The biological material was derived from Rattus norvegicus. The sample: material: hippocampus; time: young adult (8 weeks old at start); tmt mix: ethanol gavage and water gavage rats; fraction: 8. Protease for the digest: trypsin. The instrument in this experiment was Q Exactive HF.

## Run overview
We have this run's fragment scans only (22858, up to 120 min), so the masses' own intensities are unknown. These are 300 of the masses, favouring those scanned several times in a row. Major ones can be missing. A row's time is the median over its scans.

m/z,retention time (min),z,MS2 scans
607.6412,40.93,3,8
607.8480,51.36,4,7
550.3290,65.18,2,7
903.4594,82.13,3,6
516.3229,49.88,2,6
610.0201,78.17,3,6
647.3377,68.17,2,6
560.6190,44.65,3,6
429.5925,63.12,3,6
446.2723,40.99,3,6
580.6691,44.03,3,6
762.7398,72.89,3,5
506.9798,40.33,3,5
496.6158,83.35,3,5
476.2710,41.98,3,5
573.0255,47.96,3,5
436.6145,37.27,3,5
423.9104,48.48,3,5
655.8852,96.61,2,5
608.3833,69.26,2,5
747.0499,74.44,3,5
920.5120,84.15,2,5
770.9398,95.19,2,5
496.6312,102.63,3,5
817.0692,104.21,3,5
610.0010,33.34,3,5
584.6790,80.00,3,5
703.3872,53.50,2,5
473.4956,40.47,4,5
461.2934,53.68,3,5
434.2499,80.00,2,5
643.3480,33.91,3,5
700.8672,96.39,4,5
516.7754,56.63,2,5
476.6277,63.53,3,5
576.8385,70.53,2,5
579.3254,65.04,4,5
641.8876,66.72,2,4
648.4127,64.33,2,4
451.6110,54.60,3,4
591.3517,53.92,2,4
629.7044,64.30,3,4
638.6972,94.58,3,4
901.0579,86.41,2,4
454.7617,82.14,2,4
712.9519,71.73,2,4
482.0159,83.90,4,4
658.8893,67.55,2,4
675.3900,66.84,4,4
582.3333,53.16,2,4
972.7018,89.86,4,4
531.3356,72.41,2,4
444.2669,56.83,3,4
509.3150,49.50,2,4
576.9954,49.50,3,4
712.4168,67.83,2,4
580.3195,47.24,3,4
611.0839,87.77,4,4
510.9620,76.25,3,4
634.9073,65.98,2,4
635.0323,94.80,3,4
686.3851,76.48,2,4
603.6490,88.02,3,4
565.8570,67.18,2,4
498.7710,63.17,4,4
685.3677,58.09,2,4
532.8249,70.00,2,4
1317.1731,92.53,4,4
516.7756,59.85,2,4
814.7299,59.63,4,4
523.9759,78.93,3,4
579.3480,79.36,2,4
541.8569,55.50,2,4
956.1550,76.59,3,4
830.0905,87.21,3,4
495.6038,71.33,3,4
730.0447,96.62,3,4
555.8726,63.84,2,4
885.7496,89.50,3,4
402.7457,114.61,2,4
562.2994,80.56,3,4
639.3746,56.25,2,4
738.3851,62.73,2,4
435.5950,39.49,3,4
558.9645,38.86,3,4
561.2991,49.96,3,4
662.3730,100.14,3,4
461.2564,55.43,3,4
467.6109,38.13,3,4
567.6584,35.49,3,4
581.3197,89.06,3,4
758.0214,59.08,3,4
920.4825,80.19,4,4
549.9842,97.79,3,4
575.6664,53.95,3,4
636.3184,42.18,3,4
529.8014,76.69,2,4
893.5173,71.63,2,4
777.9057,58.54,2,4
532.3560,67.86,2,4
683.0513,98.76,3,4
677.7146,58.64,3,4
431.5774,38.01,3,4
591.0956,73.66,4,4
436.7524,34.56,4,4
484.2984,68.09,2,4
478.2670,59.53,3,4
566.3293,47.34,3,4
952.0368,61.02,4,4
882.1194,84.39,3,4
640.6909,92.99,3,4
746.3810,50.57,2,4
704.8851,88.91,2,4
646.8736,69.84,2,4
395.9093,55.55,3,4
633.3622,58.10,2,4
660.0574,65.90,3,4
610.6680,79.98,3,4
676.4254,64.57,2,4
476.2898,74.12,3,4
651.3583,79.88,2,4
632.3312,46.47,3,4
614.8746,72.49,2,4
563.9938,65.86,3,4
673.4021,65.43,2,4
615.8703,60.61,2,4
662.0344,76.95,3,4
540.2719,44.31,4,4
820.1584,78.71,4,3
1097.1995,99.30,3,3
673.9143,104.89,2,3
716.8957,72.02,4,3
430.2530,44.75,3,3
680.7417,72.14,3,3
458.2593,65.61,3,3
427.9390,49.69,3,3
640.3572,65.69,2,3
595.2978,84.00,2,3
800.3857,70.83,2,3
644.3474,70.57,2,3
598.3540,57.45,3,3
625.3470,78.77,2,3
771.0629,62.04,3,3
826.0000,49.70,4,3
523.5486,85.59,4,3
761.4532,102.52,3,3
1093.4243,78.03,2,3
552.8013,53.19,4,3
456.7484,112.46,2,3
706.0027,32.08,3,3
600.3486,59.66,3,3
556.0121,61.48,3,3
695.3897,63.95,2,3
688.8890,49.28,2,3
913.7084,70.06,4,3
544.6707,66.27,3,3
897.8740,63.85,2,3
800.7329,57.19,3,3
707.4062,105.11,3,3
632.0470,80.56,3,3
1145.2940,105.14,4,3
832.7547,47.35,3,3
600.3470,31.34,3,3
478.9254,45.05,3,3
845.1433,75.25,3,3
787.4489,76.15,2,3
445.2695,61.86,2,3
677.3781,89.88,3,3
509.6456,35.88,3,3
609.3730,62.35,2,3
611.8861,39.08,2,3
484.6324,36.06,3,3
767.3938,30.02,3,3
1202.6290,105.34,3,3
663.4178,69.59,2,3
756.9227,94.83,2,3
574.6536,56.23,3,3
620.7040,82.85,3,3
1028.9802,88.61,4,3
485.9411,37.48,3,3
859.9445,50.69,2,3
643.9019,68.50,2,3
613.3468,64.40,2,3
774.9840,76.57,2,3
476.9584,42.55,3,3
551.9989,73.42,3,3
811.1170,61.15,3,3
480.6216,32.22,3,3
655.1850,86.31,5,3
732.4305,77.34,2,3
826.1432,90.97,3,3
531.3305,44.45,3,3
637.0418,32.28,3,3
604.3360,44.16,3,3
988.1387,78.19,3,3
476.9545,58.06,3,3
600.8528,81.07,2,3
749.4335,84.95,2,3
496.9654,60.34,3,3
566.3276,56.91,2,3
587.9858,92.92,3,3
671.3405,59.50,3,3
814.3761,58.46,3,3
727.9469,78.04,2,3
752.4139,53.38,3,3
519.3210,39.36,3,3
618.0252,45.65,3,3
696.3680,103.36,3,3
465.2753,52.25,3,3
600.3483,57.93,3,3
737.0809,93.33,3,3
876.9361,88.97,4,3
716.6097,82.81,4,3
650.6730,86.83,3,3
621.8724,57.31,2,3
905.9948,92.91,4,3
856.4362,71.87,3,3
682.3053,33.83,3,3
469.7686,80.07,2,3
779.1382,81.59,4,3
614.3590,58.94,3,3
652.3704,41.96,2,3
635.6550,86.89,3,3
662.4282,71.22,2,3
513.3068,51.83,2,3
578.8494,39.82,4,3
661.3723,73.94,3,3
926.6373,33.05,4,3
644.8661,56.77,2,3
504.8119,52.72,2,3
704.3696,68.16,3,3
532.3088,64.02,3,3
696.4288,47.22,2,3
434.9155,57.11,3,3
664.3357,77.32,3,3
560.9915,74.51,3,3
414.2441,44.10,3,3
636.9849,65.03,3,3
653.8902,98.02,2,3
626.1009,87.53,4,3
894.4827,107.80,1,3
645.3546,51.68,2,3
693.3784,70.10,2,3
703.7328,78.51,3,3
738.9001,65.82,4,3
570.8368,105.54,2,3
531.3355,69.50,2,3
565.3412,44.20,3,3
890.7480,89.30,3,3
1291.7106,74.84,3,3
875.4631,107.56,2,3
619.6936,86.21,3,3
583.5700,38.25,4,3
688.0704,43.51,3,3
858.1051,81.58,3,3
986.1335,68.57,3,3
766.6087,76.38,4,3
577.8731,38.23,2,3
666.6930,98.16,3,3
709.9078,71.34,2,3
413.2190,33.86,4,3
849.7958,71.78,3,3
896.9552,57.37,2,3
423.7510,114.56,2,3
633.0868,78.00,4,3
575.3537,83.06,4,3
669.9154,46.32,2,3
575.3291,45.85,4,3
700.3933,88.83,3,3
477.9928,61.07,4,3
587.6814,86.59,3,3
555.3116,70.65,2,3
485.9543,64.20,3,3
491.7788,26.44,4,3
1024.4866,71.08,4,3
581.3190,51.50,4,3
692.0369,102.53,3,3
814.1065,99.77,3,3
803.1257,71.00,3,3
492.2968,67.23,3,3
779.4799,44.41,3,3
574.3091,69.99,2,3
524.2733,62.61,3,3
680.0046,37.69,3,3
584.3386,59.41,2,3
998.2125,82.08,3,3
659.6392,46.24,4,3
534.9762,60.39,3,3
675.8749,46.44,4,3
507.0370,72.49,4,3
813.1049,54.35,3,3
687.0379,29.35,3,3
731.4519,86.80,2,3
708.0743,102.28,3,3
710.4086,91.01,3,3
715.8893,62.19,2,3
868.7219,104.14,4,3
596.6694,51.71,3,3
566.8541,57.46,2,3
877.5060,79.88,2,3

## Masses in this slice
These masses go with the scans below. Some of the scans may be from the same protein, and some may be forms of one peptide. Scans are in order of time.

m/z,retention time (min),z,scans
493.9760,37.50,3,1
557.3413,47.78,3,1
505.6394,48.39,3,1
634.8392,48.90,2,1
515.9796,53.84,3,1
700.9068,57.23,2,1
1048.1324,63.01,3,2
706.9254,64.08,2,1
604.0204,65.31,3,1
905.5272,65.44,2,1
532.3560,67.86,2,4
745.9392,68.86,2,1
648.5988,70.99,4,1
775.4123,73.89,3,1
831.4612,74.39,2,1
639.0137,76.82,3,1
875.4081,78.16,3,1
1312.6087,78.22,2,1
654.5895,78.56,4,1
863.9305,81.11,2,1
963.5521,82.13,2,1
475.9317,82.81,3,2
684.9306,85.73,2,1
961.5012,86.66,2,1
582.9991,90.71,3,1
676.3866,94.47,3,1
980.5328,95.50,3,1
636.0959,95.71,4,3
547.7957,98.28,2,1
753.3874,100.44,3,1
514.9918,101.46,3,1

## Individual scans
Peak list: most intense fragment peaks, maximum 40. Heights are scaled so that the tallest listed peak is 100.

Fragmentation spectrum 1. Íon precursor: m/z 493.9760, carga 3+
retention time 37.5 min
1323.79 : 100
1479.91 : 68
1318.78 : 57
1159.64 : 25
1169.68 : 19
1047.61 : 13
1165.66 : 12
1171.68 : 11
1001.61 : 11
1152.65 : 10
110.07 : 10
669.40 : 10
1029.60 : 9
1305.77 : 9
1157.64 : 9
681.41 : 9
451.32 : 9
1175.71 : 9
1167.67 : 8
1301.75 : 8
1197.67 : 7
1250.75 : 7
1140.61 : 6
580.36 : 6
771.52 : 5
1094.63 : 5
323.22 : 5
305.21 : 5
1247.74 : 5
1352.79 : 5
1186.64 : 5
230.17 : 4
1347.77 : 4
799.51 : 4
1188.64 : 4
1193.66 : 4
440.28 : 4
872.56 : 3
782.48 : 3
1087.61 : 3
What it could be: {"[TMTpro]-RGPALTEK[TMTpro]": 0.90}
From: E3 ubiquitin-protein ligase (Ubr1, D5MTG9)
Peak identities: {"tag ion": 305.21, "y1": 451.32, "y2": 580.36, "b4-NH3": 669.40, "y3": 681.41, "a5": 771.52, "b5-NH3": 782.48, "b5": 799.51, "a7": 1001.61, "b7": 1029.60, "precursor": 1479.91}

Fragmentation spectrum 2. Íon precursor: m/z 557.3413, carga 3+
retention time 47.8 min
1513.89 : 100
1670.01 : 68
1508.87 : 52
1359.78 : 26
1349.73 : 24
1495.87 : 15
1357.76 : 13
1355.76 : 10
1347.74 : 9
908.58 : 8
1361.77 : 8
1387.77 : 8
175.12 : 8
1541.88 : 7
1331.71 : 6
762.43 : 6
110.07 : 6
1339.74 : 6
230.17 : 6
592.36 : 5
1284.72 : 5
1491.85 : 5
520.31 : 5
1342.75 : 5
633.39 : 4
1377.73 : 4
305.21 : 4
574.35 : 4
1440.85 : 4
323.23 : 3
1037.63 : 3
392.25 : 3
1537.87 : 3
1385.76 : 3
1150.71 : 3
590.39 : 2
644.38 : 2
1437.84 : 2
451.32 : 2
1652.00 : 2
What it could be: {"[TMTpro]-SQLETSLK[TMTpro]R": 0.90}
From: Aflatoxin B1 aldehyde reductase member 2 (Akr7a2, Q8CG45)
Peak identities: {"y1": 175.12, "tag ion": 305.21, "b1": 392.25, "b2": 520.31, "y2-NH3": 590.39, "b3": 633.39, "b4": 762.43, "y5": 908.58, "y6": 1037.63, "y7": 1150.71, "precursor": 1670.01}

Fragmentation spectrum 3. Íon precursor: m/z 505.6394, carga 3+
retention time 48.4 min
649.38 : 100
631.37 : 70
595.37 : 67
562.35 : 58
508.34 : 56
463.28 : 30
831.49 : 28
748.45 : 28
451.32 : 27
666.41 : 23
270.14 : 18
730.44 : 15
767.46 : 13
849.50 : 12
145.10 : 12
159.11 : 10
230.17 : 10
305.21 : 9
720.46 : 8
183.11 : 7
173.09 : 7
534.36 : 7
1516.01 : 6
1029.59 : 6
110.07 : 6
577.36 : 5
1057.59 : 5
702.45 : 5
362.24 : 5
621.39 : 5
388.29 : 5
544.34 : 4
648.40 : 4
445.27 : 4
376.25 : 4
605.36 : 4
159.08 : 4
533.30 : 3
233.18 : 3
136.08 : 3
What it could be: {"[TMTpro]-GTVSVTASGK[TMTpro]": 0.99}
From: Plasminogen (Plg, Q01177)
Peak identities: {"int. TA-CO": 145.10, "int. AS": 159.08, "int. TA": 173.09, "tag ion": 305.21, "b1": 362.24, "b2-H2O": 445.27, "y1": 451.32, "b2": 463.28, "y2": 508.34, "a3": 534.36, "b3-H2O": 544.34, "b3": 562.35, "y3-H2O": 577.36, "y3": 595.37, "a4": 621.39, "b4-H2O": 631.37, "y4-H2O": 648.40, "b4": 649.38, "y4": 666.41, "a5": 720.46, "b5-H2O": 730.44, "b5": 748.45, "y5": 767.46, "b6-H2O": 831.49, "b6": 849.50}

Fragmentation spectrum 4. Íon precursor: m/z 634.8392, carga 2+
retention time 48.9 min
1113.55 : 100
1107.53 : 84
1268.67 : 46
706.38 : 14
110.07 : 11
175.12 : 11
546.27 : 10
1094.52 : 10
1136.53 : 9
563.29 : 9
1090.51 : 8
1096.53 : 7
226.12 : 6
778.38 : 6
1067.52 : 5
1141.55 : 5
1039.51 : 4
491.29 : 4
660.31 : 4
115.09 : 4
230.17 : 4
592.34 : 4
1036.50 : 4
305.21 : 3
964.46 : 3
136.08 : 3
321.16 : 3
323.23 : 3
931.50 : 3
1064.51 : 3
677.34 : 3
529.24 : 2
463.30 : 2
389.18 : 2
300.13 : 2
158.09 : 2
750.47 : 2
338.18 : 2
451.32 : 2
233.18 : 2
What it could be: {"[TMTpro]-WTNPQYR": 0.99}
From: Phosphatidylserine lipase ABHD16A (Abhd16a, Q6MG55) (or a close relative)
Peak identities: {"Imm-Y": 136.08, "y1-NH3": 158.09, "y1": 175.12, "tag ion": 305.21, "y2-NH3": 321.16, "y2": 338.18, "a1": 463.30, "b1": 491.29, "y4-NH3": 546.27, "y4": 563.29, "b2": 592.34, "y5-NH3": 660.31, "y5": 677.34, "b3": 706.38, "y6": 778.38, "b5": 931.50, "precursor": 1268.67}

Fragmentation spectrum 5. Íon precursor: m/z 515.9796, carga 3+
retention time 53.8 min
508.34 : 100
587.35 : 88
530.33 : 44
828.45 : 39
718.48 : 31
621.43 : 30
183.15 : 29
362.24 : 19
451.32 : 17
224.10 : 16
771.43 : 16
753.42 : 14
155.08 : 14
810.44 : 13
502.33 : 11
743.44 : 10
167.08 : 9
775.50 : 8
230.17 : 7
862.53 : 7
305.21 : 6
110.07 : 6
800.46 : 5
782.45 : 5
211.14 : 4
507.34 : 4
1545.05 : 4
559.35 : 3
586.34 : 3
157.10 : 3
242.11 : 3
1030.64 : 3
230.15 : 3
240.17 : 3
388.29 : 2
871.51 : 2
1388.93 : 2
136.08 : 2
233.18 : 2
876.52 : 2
What it could be: {"[TMTpro]-GPAGPSGPIGK[TMTpro]": 0.99}
From: Collagen alpha-2(I) chain (Col1a2, P02466)
Peak identities: {"int. GP": 155.08, "int. PI-CO": 183.15, "int. PI": 211.14, "int. GPS-H2O": 224.10, "int. GPS": 242.11, "tag ion": 305.21, "b1": 362.24, "y1": 451.32, "a3": 502.33, "y2": 508.34, "b3": 530.33, "a4": 559.35, "b4": 587.35, "y3": 621.43, "y4": 718.48, "a6": 743.44, "b6-H2O": 753.42, "b6": 771.43, "y5": 775.50, "a7": 800.46, "b7-H2O": 810.44, "b7": 828.45, "y6": 862.53}

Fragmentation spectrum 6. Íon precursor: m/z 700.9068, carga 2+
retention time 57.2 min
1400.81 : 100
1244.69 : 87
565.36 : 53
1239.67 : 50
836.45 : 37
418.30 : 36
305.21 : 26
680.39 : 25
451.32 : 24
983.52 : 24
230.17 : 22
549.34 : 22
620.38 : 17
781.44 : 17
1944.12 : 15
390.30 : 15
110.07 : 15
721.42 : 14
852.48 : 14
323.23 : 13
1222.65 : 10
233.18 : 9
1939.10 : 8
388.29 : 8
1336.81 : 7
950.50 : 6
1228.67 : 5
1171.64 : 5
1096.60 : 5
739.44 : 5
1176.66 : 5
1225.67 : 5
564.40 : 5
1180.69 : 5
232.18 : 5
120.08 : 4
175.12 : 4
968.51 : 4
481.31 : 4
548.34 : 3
What it could be: {"[TMTpro]-IMATN[Deamidated]NK[TMTpro]": 0.99}
From: Thioredoxin reductase 1, cytoplasmic (Txnrd1, O89049)
Peak identities: {"tag ion": 305.21, "a1": 390.30, "b1": 418.30, "y1": 451.32, "y2-NH3": 548.34, "b2": 549.34, "y2": 565.36, "b3": 620.38, "y3": 680.39, "b4": 721.42, "y4": 781.44, "b5": 836.45, "y5": 852.48, "b6": 950.50, "y6": 983.52, "precursor": 1400.81}

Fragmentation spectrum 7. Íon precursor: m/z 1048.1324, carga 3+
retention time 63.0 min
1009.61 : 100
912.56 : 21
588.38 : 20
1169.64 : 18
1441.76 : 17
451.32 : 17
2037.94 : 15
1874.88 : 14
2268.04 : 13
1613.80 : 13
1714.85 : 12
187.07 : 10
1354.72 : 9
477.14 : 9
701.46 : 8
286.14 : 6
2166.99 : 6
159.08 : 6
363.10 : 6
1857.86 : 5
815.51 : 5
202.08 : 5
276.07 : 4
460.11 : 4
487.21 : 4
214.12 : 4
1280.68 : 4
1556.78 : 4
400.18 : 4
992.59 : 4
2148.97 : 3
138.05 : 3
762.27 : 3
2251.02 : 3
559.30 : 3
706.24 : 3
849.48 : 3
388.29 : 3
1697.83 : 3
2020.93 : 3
What it could be: {"DAVNSC[Carbamidomethyl]DITEYC[Carbamidomethyl]TGDSGQC[Carbamidomethyl]PPNLHK[TMTpro]": 0.99}
From: ADAM metallopeptidase domain 23 (Adam23, A0A8I6AMQ9)
Peak identities: {"a2": 159.08, "b2": 187.07, "int. NS": 202.08, "int. VN": 214.12, "int. C[Carbamidomethyl]D": 276.07, "b3": 286.14, "int. SC[Carbamidomethyl]D": 363.10, "b4": 400.18, "y1": 451.32, "int. NSC[Carbamidomethyl]D": 477.14, "b5": 487.21, "int. PPNLH": 559.30, "y2": 588.38, "y3": 701.46, "b7": 762.27, "y4": 815.51, "y5": 912.56, "y6-NH3": 992.59, "y6": 1009.61, "y7": 1169.64, "y8-NH3": 1280.68, "y9": 1354.72, "y10": 1441.76, "y11": 1556.78, "y12": 1613.80, "y13-NH3": 1697.83, "y13": 1714.85, "y14-NH3": 1857.86, "y14": 1874.88, "y15-NH3": 2020.93, "y15": 2037.94, "y16-H2O": 2148.97, "y16": 2166.99, "y17-NH3": 2251.02, "y17": 2268.04}

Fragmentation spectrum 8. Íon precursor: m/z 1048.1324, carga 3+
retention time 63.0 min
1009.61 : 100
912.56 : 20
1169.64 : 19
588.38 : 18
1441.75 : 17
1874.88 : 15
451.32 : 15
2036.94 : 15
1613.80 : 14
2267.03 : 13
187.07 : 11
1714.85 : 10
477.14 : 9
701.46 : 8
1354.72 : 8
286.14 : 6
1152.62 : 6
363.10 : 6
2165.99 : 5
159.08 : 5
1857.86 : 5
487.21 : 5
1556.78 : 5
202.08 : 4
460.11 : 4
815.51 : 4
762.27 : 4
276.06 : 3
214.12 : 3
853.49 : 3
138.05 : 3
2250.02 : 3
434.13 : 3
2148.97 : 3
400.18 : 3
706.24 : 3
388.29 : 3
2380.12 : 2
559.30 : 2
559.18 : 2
The same precursor as scan 7 and at about the same time. Recurring here: that scan's y6, y7, y9, y10, y11, y12, y13 and y14.
What it could be: {"DAVNSC[Carbamidomethyl]DITEYC[Carbamidomethyl]TGDSGQC[Carbamidomethyl]PPNLHK[TMTpro]": 0.99}
From: ADAM metallopeptidase domain 23 (Adam23, A0A8I6AMQ9)
Peak identities: {"a2": 159.08, "b2": 187.07, "int. NS": 202.08, "int. VN": 214.12, "int. C[Carbamidomethyl]D": 276.06, "b3": 286.14, "int. SC[Carbamidomethyl]D": 363.10, "b4": 400.18, "int. C[Carbamidomethyl]TGD": 434.13, "y1": 451.32, "int. NSC[Carbamidomethyl]D": 477.14, "b5": 487.21, "int. PPNLH": 559.30, "y2": 588.38, "y3": 701.46, "b7": 762.27, "y4": 815.51, "y5": 912.56, "y6": 1009.61, "y7-NH3": 1152.62, "y7": 1169.64, "y9": 1354.72, "y10": 1441.75, "y11": 1556.78, "y12": 1613.80, "y13": 1714.85, "y14-NH3": 1857.86, "y14": 1874.88, "y16-H2O": 2148.97, "y17-H2O": 2250.02}

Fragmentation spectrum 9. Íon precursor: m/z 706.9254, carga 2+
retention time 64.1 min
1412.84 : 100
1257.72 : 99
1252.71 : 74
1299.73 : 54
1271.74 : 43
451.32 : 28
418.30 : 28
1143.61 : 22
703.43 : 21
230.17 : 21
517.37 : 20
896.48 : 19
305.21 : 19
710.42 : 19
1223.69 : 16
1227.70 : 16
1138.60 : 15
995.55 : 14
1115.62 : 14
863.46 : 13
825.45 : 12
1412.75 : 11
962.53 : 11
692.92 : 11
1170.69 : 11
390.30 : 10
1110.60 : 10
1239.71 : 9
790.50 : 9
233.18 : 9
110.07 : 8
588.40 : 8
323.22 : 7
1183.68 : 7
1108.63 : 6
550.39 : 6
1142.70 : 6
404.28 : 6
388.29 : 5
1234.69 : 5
What it could be: {"[TMTpro]-LVADC[Carbamidomethyl]VK[TMTpro]": 0.99}
From: RAF proto-oncogene serine/threonine-protein kinase (Raf1, P11345)
Peak identities: {"tag ion": 305.21, "a1": 390.30, "b1": 418.30, "y1": 451.32, "b2": 517.37, "y2": 550.39, "b3": 588.40, "b4": 703.43, "y3": 710.42, "y4": 825.45, "b5": 863.46, "y5": 896.48, "b6": 962.53, "y6": 995.55, "precursor": 1412.84}

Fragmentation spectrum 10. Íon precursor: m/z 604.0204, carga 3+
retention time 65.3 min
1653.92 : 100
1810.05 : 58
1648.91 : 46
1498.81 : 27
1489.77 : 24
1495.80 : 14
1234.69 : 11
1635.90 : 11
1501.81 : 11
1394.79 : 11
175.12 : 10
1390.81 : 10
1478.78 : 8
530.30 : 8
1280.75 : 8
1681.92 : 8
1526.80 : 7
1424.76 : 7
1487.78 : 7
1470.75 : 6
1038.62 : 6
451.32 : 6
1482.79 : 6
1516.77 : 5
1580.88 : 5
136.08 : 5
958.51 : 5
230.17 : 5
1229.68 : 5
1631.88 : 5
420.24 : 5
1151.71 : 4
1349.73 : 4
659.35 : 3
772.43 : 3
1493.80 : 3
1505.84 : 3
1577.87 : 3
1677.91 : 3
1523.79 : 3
What it could be: {"[TMTpro]-DK[TMTpro]WIENLQR": 0.99}
From: Ras/Rap GTPase-activating protein SynGAP (Syngap1, Q9QUH6)
Peak identities: {"y1": 175.12, "b1": 420.24, "y4": 530.30, "y5": 659.35, "y6": 772.43, "y7": 958.51, "b3": 1038.62, "b4": 1151.71, "b5": 1280.75, "y8": 1390.81, "b6": 1394.79, "precursor": 1810.05}

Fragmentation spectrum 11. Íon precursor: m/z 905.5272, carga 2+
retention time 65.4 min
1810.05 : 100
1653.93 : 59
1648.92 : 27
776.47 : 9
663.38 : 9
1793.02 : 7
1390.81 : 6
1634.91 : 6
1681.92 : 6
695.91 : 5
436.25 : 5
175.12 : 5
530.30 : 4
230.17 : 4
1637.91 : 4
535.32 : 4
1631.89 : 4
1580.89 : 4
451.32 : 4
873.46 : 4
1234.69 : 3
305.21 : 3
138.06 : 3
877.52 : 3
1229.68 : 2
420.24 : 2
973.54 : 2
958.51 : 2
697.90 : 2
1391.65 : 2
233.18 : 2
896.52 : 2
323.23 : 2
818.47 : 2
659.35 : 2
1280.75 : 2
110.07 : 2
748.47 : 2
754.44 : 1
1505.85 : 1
The same neutral mass as scan 10, at another charge and at about the same time. The peaks in common include that scan's b1, b5, y1, y4, y5, y7 and y8.
What it could be: {"[TMTpro]-DK[TMTpro]WIENLQR": 0.90}
From: Ras/Rap GTPase-activating protein SynGAP (Syngap1, Q9QUH6)
Peak identities: {"y1": 175.12, "tag ion": 305.21, "b1": 420.24, "y4": 530.30, "y5": 659.35, "y8++": 695.91, "b6++": 697.90, "b7++": 754.44, "b8++": 818.47, "precursor-H2O++": 896.52, "y7": 958.51, "b5": 1280.75, "y8": 1390.81, "precursor": 1810.05}

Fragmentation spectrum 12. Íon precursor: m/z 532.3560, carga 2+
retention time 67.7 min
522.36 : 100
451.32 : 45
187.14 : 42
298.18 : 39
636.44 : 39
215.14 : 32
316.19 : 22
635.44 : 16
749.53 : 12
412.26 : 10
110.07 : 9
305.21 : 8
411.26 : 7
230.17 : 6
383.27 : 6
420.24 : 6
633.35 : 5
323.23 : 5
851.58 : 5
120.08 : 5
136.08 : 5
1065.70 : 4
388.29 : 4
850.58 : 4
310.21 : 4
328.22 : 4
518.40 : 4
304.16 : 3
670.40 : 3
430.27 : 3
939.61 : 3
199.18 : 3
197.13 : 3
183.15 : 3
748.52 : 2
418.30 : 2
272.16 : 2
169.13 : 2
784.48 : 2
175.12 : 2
What it could be: {"TLTLIAK[TMTpro]": 0.98}
From: Ras/Rap GTPase-activating protein SynGAP (Syngap1, Q9QUH6) (or a close relative)
Peak identities: {"a2": 187.14, "b2-H2O": 197.13, "b2": 215.14, "b3-H2O": 298.18, "tag ion": 305.21, "int. LTL-H2O": 310.21, "b3": 316.19, "int. LTL": 328.22, "b4-H2O": 411.26, "y1": 451.32, "y2": 522.36, "y3": 635.44, "y4": 748.52}

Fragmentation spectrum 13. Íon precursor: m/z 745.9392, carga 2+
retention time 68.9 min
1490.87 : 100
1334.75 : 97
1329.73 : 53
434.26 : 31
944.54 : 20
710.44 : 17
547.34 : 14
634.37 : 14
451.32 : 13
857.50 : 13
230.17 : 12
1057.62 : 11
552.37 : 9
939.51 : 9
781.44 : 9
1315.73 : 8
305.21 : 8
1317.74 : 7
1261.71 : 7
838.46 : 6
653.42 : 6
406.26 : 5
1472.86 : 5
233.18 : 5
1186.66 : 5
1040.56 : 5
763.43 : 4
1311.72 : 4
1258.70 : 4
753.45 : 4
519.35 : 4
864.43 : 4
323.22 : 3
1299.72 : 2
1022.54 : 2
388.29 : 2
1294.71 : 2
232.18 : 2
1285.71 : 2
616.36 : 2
What it could be: {"[TMTpro]-EISFGTTK[TMTpro]": 0.99}
From: T-complex protein 1 subunit epsilon (Cct5, Q68FQ0)
Peak identities: {"tag ion": 305.21, "a1": 406.26, "b1": 434.26, "y1": 451.32, "a2": 519.35, "b2": 547.34, "y2": 552.37, "b3-H2O": 616.36, "b3": 634.37, "y3": 653.42, "y4": 710.44, "a4": 753.45, "b4-H2O": 763.43, "b4": 781.44, "b5": 838.46, "y5": 857.50, "b6": 939.51, "y6": 944.54, "b7-H2O": 1022.54, "b7": 1040.56, "y7": 1057.62, "precursor": 1490.87}

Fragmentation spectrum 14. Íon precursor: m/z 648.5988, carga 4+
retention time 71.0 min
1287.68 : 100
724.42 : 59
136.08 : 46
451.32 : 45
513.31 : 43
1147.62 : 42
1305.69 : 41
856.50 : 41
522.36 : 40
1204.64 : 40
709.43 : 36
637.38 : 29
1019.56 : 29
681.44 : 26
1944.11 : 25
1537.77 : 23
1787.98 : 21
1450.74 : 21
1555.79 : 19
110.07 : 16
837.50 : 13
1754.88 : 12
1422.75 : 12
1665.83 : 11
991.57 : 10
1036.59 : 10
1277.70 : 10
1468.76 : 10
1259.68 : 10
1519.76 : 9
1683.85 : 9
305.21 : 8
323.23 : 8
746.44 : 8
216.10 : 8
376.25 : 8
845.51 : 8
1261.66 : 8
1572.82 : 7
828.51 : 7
What it could be: {"[TMTpro]-AHPVFYQGTYSQALSDAK[TMTpro]": 0.99}
From: FAS-associated factor 2 (rCG_24095, A6KAX8)
Peak identities: {"Imm-H": 110.07, "Imm-Y": 136.08, "int. SQ": 216.10, "tag ion": 305.21, "b1": 376.25, "y1": 451.32, "b2": 513.31, "y2": 522.36, "y3": 637.38, "a4": 681.44, "b4": 709.43, "y4": 724.42, "a5": 828.51, "y5": 837.50, "b5": 856.50, "a6": 991.57, "b6": 1019.56, "y7": 1036.59, "b7": 1147.62, "b8": 1204.64, "a9": 1277.70, "b9-H2O": 1287.68, "b9": 1305.69, "b10-H2O": 1450.74, "b10": 1468.76, "b11-H2O": 1537.77, "b11": 1555.79, "y12": 1572.82, "b12-H2O": 1665.83, "b12": 1683.85, "b13": 1754.88}

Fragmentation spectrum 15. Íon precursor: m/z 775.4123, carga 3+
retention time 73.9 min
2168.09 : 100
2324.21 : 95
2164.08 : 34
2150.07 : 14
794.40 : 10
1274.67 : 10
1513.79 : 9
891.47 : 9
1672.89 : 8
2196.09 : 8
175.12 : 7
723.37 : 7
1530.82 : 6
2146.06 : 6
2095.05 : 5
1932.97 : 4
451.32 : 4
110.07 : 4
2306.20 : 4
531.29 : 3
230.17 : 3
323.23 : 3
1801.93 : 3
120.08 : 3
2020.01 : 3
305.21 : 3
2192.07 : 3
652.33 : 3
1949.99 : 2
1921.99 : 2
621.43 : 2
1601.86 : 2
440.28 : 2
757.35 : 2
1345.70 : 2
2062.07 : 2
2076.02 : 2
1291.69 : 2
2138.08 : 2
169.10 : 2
What it could be: {"[TMTpro]-SMEAAPAAPFRPSQGFLSR": 0.99}
From: Ras/Rap GTPase-activating protein SynGAP (Syngap1, Q9QUH6)
Peak identities: {"Imm-F": 120.08, "y1": 175.12, "tag ion": 305.21, "b3": 652.33, "b4": 723.37, "b5": 794.40, "y11-NH3": 1274.67, "y11": 1291.69, "y12-NH3": 1345.70, "b12-NH3": 1513.79, "b12": 1530.82, "y15": 1601.86, "y16": 1672.89, "y17": 1801.93, "a16": 1921.99, "y18": 1932.97, "b16": 1949.99, "precursor": 2324.21}

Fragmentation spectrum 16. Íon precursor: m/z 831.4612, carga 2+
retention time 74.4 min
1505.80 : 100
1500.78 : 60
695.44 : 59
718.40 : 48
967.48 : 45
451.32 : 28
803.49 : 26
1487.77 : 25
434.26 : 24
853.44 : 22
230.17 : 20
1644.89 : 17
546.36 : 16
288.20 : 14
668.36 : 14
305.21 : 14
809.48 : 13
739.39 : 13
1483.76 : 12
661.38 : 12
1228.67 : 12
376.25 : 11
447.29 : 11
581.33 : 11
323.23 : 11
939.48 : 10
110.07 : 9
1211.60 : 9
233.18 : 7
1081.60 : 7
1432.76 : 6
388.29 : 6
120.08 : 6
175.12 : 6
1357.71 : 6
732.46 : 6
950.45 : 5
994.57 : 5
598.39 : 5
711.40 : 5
What it could be: {"[TMTpro]-EFSANNPFK[TMTpro]": 0.99}
From: Chromodomain-helicase-DNA-binding protein 5 (Chd5, D3ZD32)
Peak identities: {"Imm-F": 120.08, "tag ion": 305.21, "b1": 434.26, "y1": 451.32, "b2": 581.33, "y2": 598.39, "b3": 668.36, "y3": 695.44, "a4": 711.40, "b4": 739.39, "y4": 809.48, "b5": 853.44, "a6": 939.48, "b6-NH3": 950.45, "b6": 967.48, "y6": 994.57, "y7": 1081.60, "b8": 1211.60, "y8": 1228.67}

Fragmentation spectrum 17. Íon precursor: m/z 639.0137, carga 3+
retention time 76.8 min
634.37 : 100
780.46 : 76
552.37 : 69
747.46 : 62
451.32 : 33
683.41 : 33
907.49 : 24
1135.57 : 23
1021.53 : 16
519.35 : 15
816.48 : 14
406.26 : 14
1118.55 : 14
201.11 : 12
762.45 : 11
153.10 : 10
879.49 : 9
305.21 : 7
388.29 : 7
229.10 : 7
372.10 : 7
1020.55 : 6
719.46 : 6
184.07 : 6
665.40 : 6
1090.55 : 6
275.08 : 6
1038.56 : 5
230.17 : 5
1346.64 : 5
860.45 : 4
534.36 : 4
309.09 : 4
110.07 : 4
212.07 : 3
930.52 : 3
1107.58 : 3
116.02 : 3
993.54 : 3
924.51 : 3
What it could be: {"[TMTpro]-TIDLC[Carbamidomethyl]NNPMTK[TMTpro]": 0.99}
From: UDP-glucose:glycoprotein glucosyltransferase 1 (Uggt1, Q9JLA3)
Peak identities: {"int. PM-CO": 201.11, "int. PM": 229.10, "int. C[Carbamidomethyl]N": 275.08, "tag ion": 305.21, "b1": 406.26, "y1": 451.32, "b2": 519.35, "y2-H2O": 534.36, "y2": 552.37, "b3": 634.37, "y3-H2O": 665.40, "y3": 683.41, "a4": 719.46, "b4": 747.46, "y4-H2O": 762.45, "y4": 780.46, "a5": 879.49, "b5": 907.49, "a6": 993.54, "b6": 1021.53, "a7": 1107.58, "b7-NH3": 1118.55, "b7": 1135.57, "b9-NH3": 1346.64}

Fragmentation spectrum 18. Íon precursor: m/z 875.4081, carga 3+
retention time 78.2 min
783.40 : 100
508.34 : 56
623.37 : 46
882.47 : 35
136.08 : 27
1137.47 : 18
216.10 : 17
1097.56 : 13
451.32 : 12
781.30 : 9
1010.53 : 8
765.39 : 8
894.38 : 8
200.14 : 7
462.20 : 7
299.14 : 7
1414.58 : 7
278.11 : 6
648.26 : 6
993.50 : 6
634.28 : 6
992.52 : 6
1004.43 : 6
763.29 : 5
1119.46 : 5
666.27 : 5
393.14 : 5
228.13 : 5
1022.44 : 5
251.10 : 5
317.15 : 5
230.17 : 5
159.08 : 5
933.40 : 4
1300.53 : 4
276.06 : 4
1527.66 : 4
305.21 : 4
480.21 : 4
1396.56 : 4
What it could be: {"TGGTYGEDLGADYNLSQVC[Carbamidomethyl]DGK[TMTpro]": 0.99}
From: Fatty acid synthase (Fasn, P12785)
Peak identities: {"Imm-Y": 136.08, "b2": 159.08, "int. NL-CO": 200.14, "b3": 216.10, "int. NL": 228.13, "int. C[Carbamidomethyl]D": 276.06, "int. YN": 278.11, "b4-H2O": 299.14, "tag ion": 305.21, "b4": 317.15, "int. DYN": 393.14, "y1": 451.32, "b5-H2O": 462.20, "b5": 480.21, "y2": 508.34, "y3": 623.37, "b7-H2O": 648.26, "b7": 666.27, "b8-H2O": 763.29, "y4-H2O": 765.39, "b8": 781.30, "y4": 783.40, "y5": 882.47, "b9": 894.38, "b10-H2O": 933.40, "y6-H2O": 992.52, "y6-NH3": 993.50, "b11-H2O": 1004.43, "y6": 1010.53, "b11": 1022.44, "y7": 1097.56, "b12-H2O": 1119.46, "b12": 1137.47, "b13": 1300.53, "b14-H2O": 1396.56, "b14": 1414.58, "b15": 1527.66}

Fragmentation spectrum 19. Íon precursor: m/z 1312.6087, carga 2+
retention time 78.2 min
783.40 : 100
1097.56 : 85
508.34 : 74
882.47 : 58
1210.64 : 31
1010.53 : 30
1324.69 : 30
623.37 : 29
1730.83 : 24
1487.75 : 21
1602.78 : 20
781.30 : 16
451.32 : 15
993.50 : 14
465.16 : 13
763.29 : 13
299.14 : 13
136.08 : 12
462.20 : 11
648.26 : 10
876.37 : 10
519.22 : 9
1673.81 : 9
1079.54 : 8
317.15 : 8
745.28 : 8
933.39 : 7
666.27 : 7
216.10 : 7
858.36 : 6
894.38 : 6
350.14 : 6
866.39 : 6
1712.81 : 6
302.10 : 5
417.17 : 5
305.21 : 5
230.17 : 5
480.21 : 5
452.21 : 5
The same neutral mass as scan 18, at another charge and at about the same time. Shared peaks include scan 18's b9, y1, y2, y3, y4, y5, y6 and y7.
What it could be: {"TGGTYGEDLGADYNLSQVC[Carbamidomethyl]DGK[TMTpro]": 0.99}
From: Fatty acid synthase (Fasn, P12785)
Peak identities: {"Imm-Y": 136.08, "b3": 216.10, "b4-H2O": 299.14, "int. GED": 302.10, "tag ion": 305.21, "b4": 317.15, "int. YGE": 350.14, "y1": 451.32, "a5": 452.21, "b5-H2O": 462.20, "int. YGED": 465.16, "b5": 480.21, "y2": 508.34, "b6-H2O": 519.22, "y3": 623.37, "b7-H2O": 648.26, "b7": 666.27, "b8-H2O": 763.29, "b8": 781.30, "y4": 783.40, "a9": 866.39, "b9-H2O": 876.37, "y5": 882.47, "b9": 894.38, "b10-H2O": 933.39, "y6-NH3": 993.50, "y6": 1010.53, "y7-H2O": 1079.54, "y7": 1097.56, "y8": 1210.64, "y9": 1324.69, "y10": 1487.75, "y11": 1602.78, "y12": 1673.81, "y13-H2O": 1712.81, "y13": 1730.83}

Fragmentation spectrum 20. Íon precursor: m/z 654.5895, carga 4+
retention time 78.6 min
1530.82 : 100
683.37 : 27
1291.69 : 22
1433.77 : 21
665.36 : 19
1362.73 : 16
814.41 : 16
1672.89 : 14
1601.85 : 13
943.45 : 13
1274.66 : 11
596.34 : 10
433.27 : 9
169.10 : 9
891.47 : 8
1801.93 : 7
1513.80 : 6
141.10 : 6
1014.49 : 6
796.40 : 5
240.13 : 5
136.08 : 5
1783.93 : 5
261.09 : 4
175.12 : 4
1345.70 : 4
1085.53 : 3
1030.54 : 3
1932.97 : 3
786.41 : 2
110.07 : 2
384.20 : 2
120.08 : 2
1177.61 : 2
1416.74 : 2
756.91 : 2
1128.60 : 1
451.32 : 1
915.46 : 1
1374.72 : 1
Against scan 15, the neutral mass is about 291.11 Da heavier. Recurring here: scan 15's y1, y11, y15, y16, y17 and y18. Moved by the same mass: scan 15's b3 to 943.45 (b5 here), b4 to 1014.49 (b6 here), b5 to 1085.53 (b7 here).
What it could be: {"[TMTpro]-QYSMEAAPAAPFRPSQGFLSR": 0.99}
From: Ras/Rap GTPase-activating protein SynGAP (Syngap1, Q9QUH6)
Peak identities: {"Imm-F": 120.08, "Imm-Y": 136.08, "int. AP-CO": 141.10, "int. AP": 169.10, "y1": 175.12, "int. AAP": 240.13, "int. ME": 261.09, "b1": 433.27, "b2": 596.34, "b3-H2O": 665.36, "b3": 683.37, "y14-H2O++": 756.91, "a4": 786.41, "b4-H2O": 796.40, "b4": 814.41, "y8": 891.47, "a5": 915.46, "b5": 943.45, "b6": 1014.49, "y9-NH3": 1030.54, "b7": 1085.53, "y11-NH3": 1274.66, "y11": 1291.69, "y12-NH3": 1345.70, "y12": 1362.73, "y13-NH3": 1416.74, "y13": 1433.77, "y14-NH3": 1513.80, "y14": 1530.82, "y15": 1601.85, "y16": 1672.89, "y17-H2O": 1783.93, "y17": 1801.93, "y18": 1932.97}

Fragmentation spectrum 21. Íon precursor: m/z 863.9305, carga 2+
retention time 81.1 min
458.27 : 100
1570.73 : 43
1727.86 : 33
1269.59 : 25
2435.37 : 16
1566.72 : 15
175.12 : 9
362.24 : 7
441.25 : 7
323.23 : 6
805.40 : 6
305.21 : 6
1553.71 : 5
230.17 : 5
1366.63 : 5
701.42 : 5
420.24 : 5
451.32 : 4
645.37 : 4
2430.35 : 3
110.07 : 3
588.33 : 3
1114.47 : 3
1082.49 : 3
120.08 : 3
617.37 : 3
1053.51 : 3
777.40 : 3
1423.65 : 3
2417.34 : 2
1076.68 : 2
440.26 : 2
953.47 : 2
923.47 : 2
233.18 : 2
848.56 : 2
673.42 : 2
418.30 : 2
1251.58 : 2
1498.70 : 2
What it could be: {"[TMTpro]-GPWC[Carbamidomethyl]FTTDPSVR": 0.99}
From: Plasminogen (Plg, Q01177)
Peak identities: {"Imm-F": 120.08, "y1": 175.12, "tag ion": 305.21, "b1": 362.24, "y4-H2O": 440.26, "y4-NH3": 441.25, "y4": 458.27, "a3": 617.37, "b3": 645.37, "a4": 777.40, "b4": 805.40, "b6": 1053.51, "y9": 1082.49, "b8-H2O": 1251.58, "b8": 1269.59, "b9": 1366.63}

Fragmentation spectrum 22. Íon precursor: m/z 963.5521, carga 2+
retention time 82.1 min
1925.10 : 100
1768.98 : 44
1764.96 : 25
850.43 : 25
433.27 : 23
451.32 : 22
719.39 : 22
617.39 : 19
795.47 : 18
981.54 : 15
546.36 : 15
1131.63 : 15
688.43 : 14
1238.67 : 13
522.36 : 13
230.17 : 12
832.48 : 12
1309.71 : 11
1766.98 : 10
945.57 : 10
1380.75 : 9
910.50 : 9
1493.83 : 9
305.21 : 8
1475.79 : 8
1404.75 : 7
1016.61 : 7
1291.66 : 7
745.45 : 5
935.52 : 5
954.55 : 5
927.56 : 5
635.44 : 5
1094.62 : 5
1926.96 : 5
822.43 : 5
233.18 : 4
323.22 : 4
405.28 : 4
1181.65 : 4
What it could be: {"[TMTpro]-QLAAGSIADC[Carbamidomethyl]LAK[TMTpro]": 0.99}
From: Plasminogen (Plg, Q01177)
Peak identities: {"tag ion": 305.21, "a1": 405.28, "b1": 433.27, "y1": 451.32, "y2": 522.36, "b2": 546.36, "b3": 617.39, "y3": 635.44, "b4": 688.43, "b5": 745.45, "y4": 795.47, "b6": 832.48, "y5": 910.50, "b7-H2O": 927.56, "b7": 945.57, "precursor-H2O++": 954.55, "y6": 981.54, "b8": 1016.61, "y7": 1094.62, "b9": 1131.63, "y8": 1181.65, "y9": 1238.67, "b10": 1291.66, "y10": 1309.71, "y11": 1380.75, "b11": 1404.75, "b12": 1475.79, "y12": 1493.83}

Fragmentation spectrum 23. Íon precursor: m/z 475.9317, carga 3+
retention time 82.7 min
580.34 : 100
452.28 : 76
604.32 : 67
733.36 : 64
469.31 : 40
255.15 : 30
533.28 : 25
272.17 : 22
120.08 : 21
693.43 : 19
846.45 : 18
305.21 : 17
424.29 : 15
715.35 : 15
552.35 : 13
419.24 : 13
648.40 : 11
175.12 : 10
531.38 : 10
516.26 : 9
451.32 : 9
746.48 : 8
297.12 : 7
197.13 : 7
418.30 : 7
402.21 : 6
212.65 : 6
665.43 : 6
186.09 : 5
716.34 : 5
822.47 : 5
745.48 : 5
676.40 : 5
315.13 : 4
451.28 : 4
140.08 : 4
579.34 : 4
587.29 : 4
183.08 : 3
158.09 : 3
What it could be: {"[TMTpro]-FQIEANFPR": 0.99}
From: FAS-associated factor 2 (rCG_24095, A6KAX8)
Peak identities: {"Imm-F": 120.08, "y1-NH3": 158.09, "y1": 175.12, "int. AN": 186.09, "y2-NH3": 255.15, "y2": 272.17, "int. EAN-H2O": 297.12, "tag ion": 305.21, "int. EAN": 315.13, "y3-NH3": 402.21, "y3": 419.24, "a1": 424.29, "b1": 452.28, "y4-NH3": 516.26, "y4": 533.28, "a2": 552.35, "b2": 580.34, "y5-NH3": 587.29, "y5": 604.32, "a3": 665.43, "b3-NH3": 676.40, "b3": 693.43, "y6-H2O": 715.35, "y6-NH3": 716.34, "y6": 733.36, "b4": 822.47, "y7": 846.45}

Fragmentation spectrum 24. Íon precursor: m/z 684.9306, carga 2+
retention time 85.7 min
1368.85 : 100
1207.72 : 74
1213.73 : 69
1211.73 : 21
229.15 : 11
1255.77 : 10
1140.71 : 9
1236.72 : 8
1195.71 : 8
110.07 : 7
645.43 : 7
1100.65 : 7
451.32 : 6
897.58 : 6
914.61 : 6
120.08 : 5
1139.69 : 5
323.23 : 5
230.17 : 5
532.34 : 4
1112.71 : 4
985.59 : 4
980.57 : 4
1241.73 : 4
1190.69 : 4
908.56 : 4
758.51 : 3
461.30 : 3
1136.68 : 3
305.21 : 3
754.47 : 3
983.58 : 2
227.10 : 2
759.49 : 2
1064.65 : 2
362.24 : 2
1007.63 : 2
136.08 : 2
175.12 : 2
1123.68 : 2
What it could be: {"[TMTpro]-GVALLRPEPL": 0.90}
From: Phosphatidylserine lipase ABHD16A (Abhd16a, Q6MG55)
Peak identities: {"y2": 229.15, "tag ion": 305.21, "b1": 362.24, "b2": 461.30, "b3": 532.34, "b4": 645.43, "b5": 758.51, "b6-NH3": 897.58, "y8": 908.56, "b6": 914.61, "y9": 1007.63, "a8": 1112.71, "b8-NH3": 1123.68, "b8": 1140.71, "precursor": 1368.85}

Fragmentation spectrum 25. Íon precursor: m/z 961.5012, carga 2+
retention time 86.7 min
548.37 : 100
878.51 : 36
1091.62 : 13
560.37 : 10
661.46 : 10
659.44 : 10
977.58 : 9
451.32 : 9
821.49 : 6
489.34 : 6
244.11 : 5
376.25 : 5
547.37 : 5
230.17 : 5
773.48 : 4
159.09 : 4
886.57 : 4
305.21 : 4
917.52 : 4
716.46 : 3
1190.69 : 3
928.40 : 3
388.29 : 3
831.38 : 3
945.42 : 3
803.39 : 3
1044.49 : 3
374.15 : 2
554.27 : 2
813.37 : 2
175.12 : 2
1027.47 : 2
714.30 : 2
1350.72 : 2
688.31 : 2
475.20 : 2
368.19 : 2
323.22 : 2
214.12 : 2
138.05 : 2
What it could be: {"WGLGGTC[Carbamidomethyl]VNVGC[Carbamidomethyl]IPK[TMTpro]": 0.99}
From: Thioredoxin reductase 1, cytoplasmic (Txnrd1, O89049) (or a close relative)
Peak identities: {"Imm-W": 159.09, "int. VN": 214.12, "b2": 244.11, "tag ion": 305.21, "int. C[Carbamidomethyl]VN": 374.15, "y1": 451.32, "int. TC[Carbamidomethyl]VN": 475.20, "y2": 548.37, "b6-H2O": 554.27, "y3": 661.46, "b7-H2O": 714.30, "a8": 803.39, "b8-H2O": 813.37, "y4": 821.49, "b8": 831.38, "y5": 878.51, "b9-NH3": 928.40, "b9": 945.42, "y6": 977.58, "b10-NH3": 1027.47, "b10": 1044.49, "y7": 1091.62, "y8": 1190.69, "y9": 1350.72}

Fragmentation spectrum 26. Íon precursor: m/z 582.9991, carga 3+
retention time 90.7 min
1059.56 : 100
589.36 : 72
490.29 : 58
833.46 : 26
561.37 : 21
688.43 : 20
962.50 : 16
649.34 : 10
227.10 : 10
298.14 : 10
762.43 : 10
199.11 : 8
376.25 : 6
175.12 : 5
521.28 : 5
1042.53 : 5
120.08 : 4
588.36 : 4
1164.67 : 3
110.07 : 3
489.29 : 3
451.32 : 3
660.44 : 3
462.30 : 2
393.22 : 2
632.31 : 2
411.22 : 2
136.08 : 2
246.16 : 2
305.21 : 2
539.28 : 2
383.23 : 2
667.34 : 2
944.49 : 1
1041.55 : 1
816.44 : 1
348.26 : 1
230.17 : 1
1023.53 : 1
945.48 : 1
What it could be: {"[TMTpro]-ANVVPEALQQFAR": 0.99}
From: [F-actin]-monooxygenase MICAL1 (Mical1, D3ZBP4)
Peak identities: {"Imm-F": 120.08, "y1": 175.12, "int. PE-CO": 199.11, "int. PE": 227.10, "y2": 246.16, "int. PEA": 298.14, "tag ion": 305.21, "a1": 348.26, "b1": 376.25, "y3": 393.22, "int. PEAL": 411.22, "a2": 462.30, "b2": 490.29, "y4": 521.28, "int. PEALQ": 539.28, "a3": 561.37, "b3": 589.36, "y5-NH3": 632.31, "y5": 649.34, "a4": 660.44, "int. PEALQQ": 667.34, "b4": 688.43, "y6": 762.43, "y7-NH3": 816.44, "y7": 833.46, "y8-H2O": 944.49, "y8-NH3": 945.48, "y8": 962.50, "y9-H2O": 1041.55, "y9-NH3": 1042.53, "y9": 1059.56}

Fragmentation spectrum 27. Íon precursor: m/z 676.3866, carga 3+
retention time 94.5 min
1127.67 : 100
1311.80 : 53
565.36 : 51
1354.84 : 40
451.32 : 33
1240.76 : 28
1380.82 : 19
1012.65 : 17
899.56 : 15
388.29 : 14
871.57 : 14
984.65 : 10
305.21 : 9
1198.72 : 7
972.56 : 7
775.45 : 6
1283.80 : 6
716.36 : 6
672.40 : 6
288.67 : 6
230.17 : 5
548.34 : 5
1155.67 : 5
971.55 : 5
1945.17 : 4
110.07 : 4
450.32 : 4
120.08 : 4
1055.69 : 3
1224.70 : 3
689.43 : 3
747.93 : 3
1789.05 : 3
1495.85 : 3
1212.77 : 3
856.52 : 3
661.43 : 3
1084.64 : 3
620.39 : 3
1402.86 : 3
What it could be: {"[TMTpro]-DRLPLLDIAC[Trioxidation]NK[TMTpro]": 0.90}
From: Phytanoyl-CoA hydroxylase-interacting protein (Phyhip, Q568Z9)
Peak identities: {"b2++": 288.67, "tag ion": 305.21, "y1": 451.32, "y2": 565.36, "a3": 661.43, "b3-NH3": 672.40, "b3": 689.43, "y3": 716.36, "a5": 871.57, "b5": 899.56, "a6": 984.65, "b6": 1012.65, "b7": 1127.67, "a8": 1212.77, "b8": 1240.76, "a9": 1283.80, "b9": 1311.80}

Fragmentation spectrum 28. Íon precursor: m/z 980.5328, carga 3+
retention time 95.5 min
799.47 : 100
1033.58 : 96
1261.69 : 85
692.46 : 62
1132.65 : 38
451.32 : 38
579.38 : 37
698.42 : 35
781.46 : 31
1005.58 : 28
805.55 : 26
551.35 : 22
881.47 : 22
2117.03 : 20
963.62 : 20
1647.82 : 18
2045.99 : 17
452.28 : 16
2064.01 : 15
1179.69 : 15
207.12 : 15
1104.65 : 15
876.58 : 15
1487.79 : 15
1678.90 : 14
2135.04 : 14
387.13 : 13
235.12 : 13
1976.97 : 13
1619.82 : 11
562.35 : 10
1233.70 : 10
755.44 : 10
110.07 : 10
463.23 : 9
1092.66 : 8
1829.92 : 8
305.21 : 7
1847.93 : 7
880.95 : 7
What it could be: {"[TMTpro]-FVFTPHVEPEC[Carbamidomethyl]LSESAILQK[TMTpro]": 0.99}
From: Fatty acid synthase (Fasn, P12785)
Peak identities: {"Imm-H": 110.07, "int. PH-CO": 207.12, "int. PH": 235.12, "tag ion": 305.21, "int. PEC[Carbamidomethyl]": 387.13, "y1": 451.32, "b1": 452.28, "int. PHVE": 463.23, "b2": 551.35, "y2-NH3": 562.35, "y2": 579.38, "y3": 692.46, "b3": 698.42, "b4-H2O": 781.46, "b4": 799.47, "y4": 805.55, "y5": 876.58, "b12++": 880.95, "y6": 963.62, "a6": 1005.58, "b6": 1033.58, "y7": 1092.66, "a7": 1104.65, "b7": 1132.65, "y8": 1179.69, "a8": 1233.70, "b8": 1261.69, "b10": 1487.79, "a11": 1619.82, "b11": 1647.82, "y12": 1678.90, "b13-H2O": 1829.92, "b13": 1847.93, "b14": 1976.97, "b15-H2O": 2045.99, "b15": 2064.01, "b16-H2O": 2117.03, "b16": 2135.04}

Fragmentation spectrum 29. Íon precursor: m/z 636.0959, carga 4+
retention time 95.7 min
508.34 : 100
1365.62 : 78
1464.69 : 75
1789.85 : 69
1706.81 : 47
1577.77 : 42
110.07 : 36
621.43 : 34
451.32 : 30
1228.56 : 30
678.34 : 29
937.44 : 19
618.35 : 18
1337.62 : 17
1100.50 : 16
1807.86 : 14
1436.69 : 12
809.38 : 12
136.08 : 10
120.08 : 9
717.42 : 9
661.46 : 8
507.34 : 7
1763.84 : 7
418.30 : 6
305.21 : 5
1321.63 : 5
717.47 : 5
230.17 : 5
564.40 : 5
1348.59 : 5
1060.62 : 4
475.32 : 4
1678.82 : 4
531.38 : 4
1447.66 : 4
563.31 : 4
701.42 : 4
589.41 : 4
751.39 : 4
What it could be: {"[TMTpro]-GSNDMQYQHVIETLIGK[TMTpro]": 0.99}
From: T-complex protein 1 subunit epsilon (Cct5, Q68FQ0)
Peak identities: {"Imm-H": 110.07, "Imm-Y": 136.08, "tag ion": 305.21, "y1": 451.32, "y2": 508.34, "b3": 563.31, "y3": 621.43, "b4": 678.34, "b5": 809.38, "b6": 937.44, "b7": 1100.50, "b8": 1228.56, "a9": 1337.62, "b9-NH3": 1348.59, "b9": 1365.62, "a10": 1436.69, "b10-NH3": 1447.66, "b10": 1464.69, "b11": 1577.77, "a12": 1678.82, "b12": 1706.81, "b13-H2O": 1789.85, "b13": 1807.86}

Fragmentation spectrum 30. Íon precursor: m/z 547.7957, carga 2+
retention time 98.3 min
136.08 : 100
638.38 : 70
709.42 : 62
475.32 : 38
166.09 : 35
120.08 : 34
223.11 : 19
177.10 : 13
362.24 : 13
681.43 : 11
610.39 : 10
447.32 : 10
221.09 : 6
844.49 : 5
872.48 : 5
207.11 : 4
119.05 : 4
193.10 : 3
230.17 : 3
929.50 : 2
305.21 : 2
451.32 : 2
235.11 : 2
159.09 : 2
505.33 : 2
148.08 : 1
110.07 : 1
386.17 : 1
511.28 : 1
What it could be: {"[TMTpro]-GIYAYGF": 0.99}
From: Eukaryotic initiation factor 4A-II (Eif4a2, Q5RKI1) (or a close relative)
Peak identities: {"Imm-F": 120.08, "Imm-Y": 136.08, "y1-H2O": 148.08, "y1": 166.09, "int. YG-CO": 193.10, "int. YA-CO": 207.11, "int. YG": 221.09, "y2": 223.11, "int. YA": 235.11, "tag ion": 305.21, "b1": 362.24, "y3": 386.17, "a2": 447.32, "b2": 475.32, "a3": 610.39, "b3": 638.38, "a4": 681.43, "b4": 709.42, "a5": 844.49, "b5": 872.48, "b6": 929.50}

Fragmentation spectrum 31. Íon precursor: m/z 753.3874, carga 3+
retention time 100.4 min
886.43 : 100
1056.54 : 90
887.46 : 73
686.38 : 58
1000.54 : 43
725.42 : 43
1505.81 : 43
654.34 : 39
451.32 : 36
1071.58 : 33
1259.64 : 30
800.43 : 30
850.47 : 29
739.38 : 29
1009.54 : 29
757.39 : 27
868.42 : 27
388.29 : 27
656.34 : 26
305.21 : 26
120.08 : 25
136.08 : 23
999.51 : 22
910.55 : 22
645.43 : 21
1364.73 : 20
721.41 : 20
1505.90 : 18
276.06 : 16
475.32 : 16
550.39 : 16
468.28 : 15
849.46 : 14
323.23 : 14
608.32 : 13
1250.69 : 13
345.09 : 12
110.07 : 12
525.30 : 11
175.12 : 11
What it could be: {"[TMTpro]-YGMTEIGMALSNPLTEAR": 0.99}
From: Acyl-CoA synthetase family member 3 (Acsf3, D3ZUX7)
Peak identities: {"Imm-Y": 136.08, "y1": 175.12, "tag ion": 305.21, "b1": 468.28, "b2": 525.30, "b3": 656.34, "y6": 686.38, "b4-H2O": 739.38, "b4": 757.39, "y7": 800.43, "b5-H2O": 868.42, "b5": 886.43, "y8": 887.46, "b6": 999.51, "y9": 1000.54, "b7": 1056.54, "y10": 1071.58, "y12": 1259.64}

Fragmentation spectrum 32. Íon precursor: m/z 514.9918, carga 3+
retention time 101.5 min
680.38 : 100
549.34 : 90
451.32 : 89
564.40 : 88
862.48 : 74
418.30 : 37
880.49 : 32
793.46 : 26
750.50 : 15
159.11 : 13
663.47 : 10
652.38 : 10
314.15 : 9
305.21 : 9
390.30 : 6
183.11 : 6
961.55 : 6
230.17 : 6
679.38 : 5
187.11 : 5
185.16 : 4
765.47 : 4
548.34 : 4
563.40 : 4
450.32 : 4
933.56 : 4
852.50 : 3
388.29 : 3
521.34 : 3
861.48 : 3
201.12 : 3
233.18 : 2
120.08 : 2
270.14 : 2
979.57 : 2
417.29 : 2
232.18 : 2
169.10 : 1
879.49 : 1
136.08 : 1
What it could be: {"[TMTpro]-IMMLSVLK[TMTpro]": 0.99}
From: UDP-glucose:glycoprotein glucosyltransferase 1 (Uggt1, Q9JLA3)
Peak identities: {"int. SV-CO": 159.11, "int. SV-H2O": 169.10, "int. LS-H2O": 183.11, "int. SV": 187.11, "int. LS": 201.12, "tag ion": 305.21, "a1": 390.30, "b1": 418.30, "y1": 451.32, "a2": 521.34, "b2": 549.34, "y2": 564.40, "a3": 652.38, "y3": 663.47, "b3": 680.38, "y4": 750.50, "a4": 765.47, "b4": 793.46, "a5": 852.50, "b5-H2O": 862.48, "b5": 880.49, "b6-H2O": 961.55, "b6": 979.57}

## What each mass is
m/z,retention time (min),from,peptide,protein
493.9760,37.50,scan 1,[TMTpro]-RGPALTEK[TMTpro],Ubr1
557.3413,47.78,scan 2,[TMTpro]-SQLETSLK[TMTpro]R,Akr7a2
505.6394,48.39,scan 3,[TMTpro]-GTVSVTASGK[TMTpro],Plg
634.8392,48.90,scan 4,[TMTpro]-WTNPQYR,Abhd16a (or a close relative)
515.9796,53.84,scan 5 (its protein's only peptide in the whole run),[TMTpro]-GPAGPSGPIGK[TMTpro],Col1a2 (rests on one peptide)
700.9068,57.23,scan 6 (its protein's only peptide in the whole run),[TMTpro]-IMATN[Deamidated]NK[TMTpro],Txnrd1 (rests on one peptide)
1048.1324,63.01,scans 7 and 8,DAVNSC[Carbamidomethyl]DITEYC[Carbamidomethyl]TGDSGQC[Carbamidomethyl]PPNLHK[TMTpro],Adam23
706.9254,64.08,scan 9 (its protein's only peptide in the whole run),[TMTpro]-LVADC[Carbamidomethyl]VK[TMTpro],Raf1 (rests on one peptide)
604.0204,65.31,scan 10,[TMTpro]-DK[TMTpro]WIENLQR,Syngap1
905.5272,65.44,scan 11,[TMTpro]-DK[TMTpro]WIENLQR,Syngap1
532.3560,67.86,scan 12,TLTLIAK[TMTpro],Syngap1 (or a close relative)
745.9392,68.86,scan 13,[TMTpro]-EISFGTTK[TMTpro],Cct5
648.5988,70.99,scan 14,[TMTpro]-AHPVFYQGTYSQALSDAK[TMTpro],FAS-associated factor 2 (A6KAX8)
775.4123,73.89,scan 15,[TMTpro]-SMEAAPAAPFRPSQGFLSR,Syngap1
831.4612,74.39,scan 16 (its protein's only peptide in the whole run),[TMTpro]-EFSANNPFK[TMTpro],Chd5 (rests on one peptide)
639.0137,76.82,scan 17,[TMTpro]-TIDLC[Carbamidomethyl]NNPMTK[TMTpro],Uggt1
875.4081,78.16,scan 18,TGGTYGEDLGADYNLSQVC[Carbamidomethyl]DGK[TMTpro],Fasn
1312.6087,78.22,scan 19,TGGTYGEDLGADYNLSQVC[Carbamidomethyl]DGK[TMTpro],Fasn
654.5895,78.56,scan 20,[TMTpro]-QYSMEAAPAAPFRPSQGFLSR,Syngap1
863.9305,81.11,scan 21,[TMTpro]-GPWC[Carbamidomethyl]FTTDPSVR,Plg
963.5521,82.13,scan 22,[TMTpro]-QLAAGSIADC[Carbamidomethyl]LAK[TMTpro],Plg
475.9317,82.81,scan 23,[TMTpro]-FQIEANFPR,FAS-associated factor 2 (A6KAX8)
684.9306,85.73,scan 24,[TMTpro]-GVALLRPEPL,Abhd16a
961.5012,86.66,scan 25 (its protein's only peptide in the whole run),WGLGGTC[Carbamidomethyl]VNVGC[Carbamidomethyl]IPK[TMTpro],Txnrd1 (or a close relative) (rests on one peptide)
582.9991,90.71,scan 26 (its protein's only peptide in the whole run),[TMTpro]-ANVVPEALQQFAR,Mical1 (rests on one peptide)
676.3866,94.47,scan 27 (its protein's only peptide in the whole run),[TMTpro]-DRLPLLDIAC[Trioxidation]NK[TMTpro],Phyhip (rests on one peptide)
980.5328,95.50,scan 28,[TMTpro]-FVFTPHVEPEC[Carbamidomethyl]LSESAILQK[TMTpro],Fasn
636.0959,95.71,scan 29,[TMTpro]-GSNDMQYQHVIETLIGK[TMTpro],Cct5
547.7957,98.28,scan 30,[TMTpro]-GIYAYGF,Eif4a2 (or a close relative)
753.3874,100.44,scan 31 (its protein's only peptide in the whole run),[TMTpro]-YGMTEIGMALSNPLTEAR,Acsf3 (rests on one peptide)
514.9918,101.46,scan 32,[TMTpro]-IMMLSVLK[TMTpro],Uggt1

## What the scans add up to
- Scans 3, 21 and 22: 3 peptides of Plasminogen (Plg, Q01177). These scans cover residues 40-52, 285-294 and 434-445 of its 812 residues.
- Scans 4 and 24: 2 peptides of Phosphatidylserine lipase ABHD16A (Abhd16a, Q6MG55). These scans cover residues 119-125 and 179-188 of its 558 residues. 1 of the peptides could also come from a close relative.
- Scans 6 and 25: 2 peptides of Thioredoxin reductase 1, cytoplasmic (Txnrd1, O89049). These scans cover residues 53-67 and 140-146 of its 499 residues. 1 of the peptides could also come from a close relative.
- Scans 10, 11, 12, 15 and 20: 4 peptides of Ras/Rap GTPase-activating protein SynGAP (Syngap1, Q9QUH6). These scans cover residues 115-135, 240-248 and 622-628 of its 1308 residues. 1 of the peptides could also come from a close relative.
- Scans 13 and 29: 2 peptides of T-complex protein 1 subunit epsilon (Cct5, Q68FQ0). These scans cover residues 361-368 and 497-513 of its 541 residues.
- Scans 14 and 23: 2 peptides of FAS-associated factor 2 (rCG_24095, A6KAX8). These scans cover residues 131-148 and 382-390 of its 426 residues.
- Scans 17 and 32: 2 peptides of UDP-glucose:glycoprotein glucosyltransferase 1 (Uggt1, Q9JLA3). These scans cover residues 1273-1280 and 1489-1499 of its 1551 residues.
- Scans 18, 19 and 28: 2 peptides of Fatty acid synthase (Fasn, P12785). These scans cover residues 1118-1137 and 2444-2465 of its 2505 residues.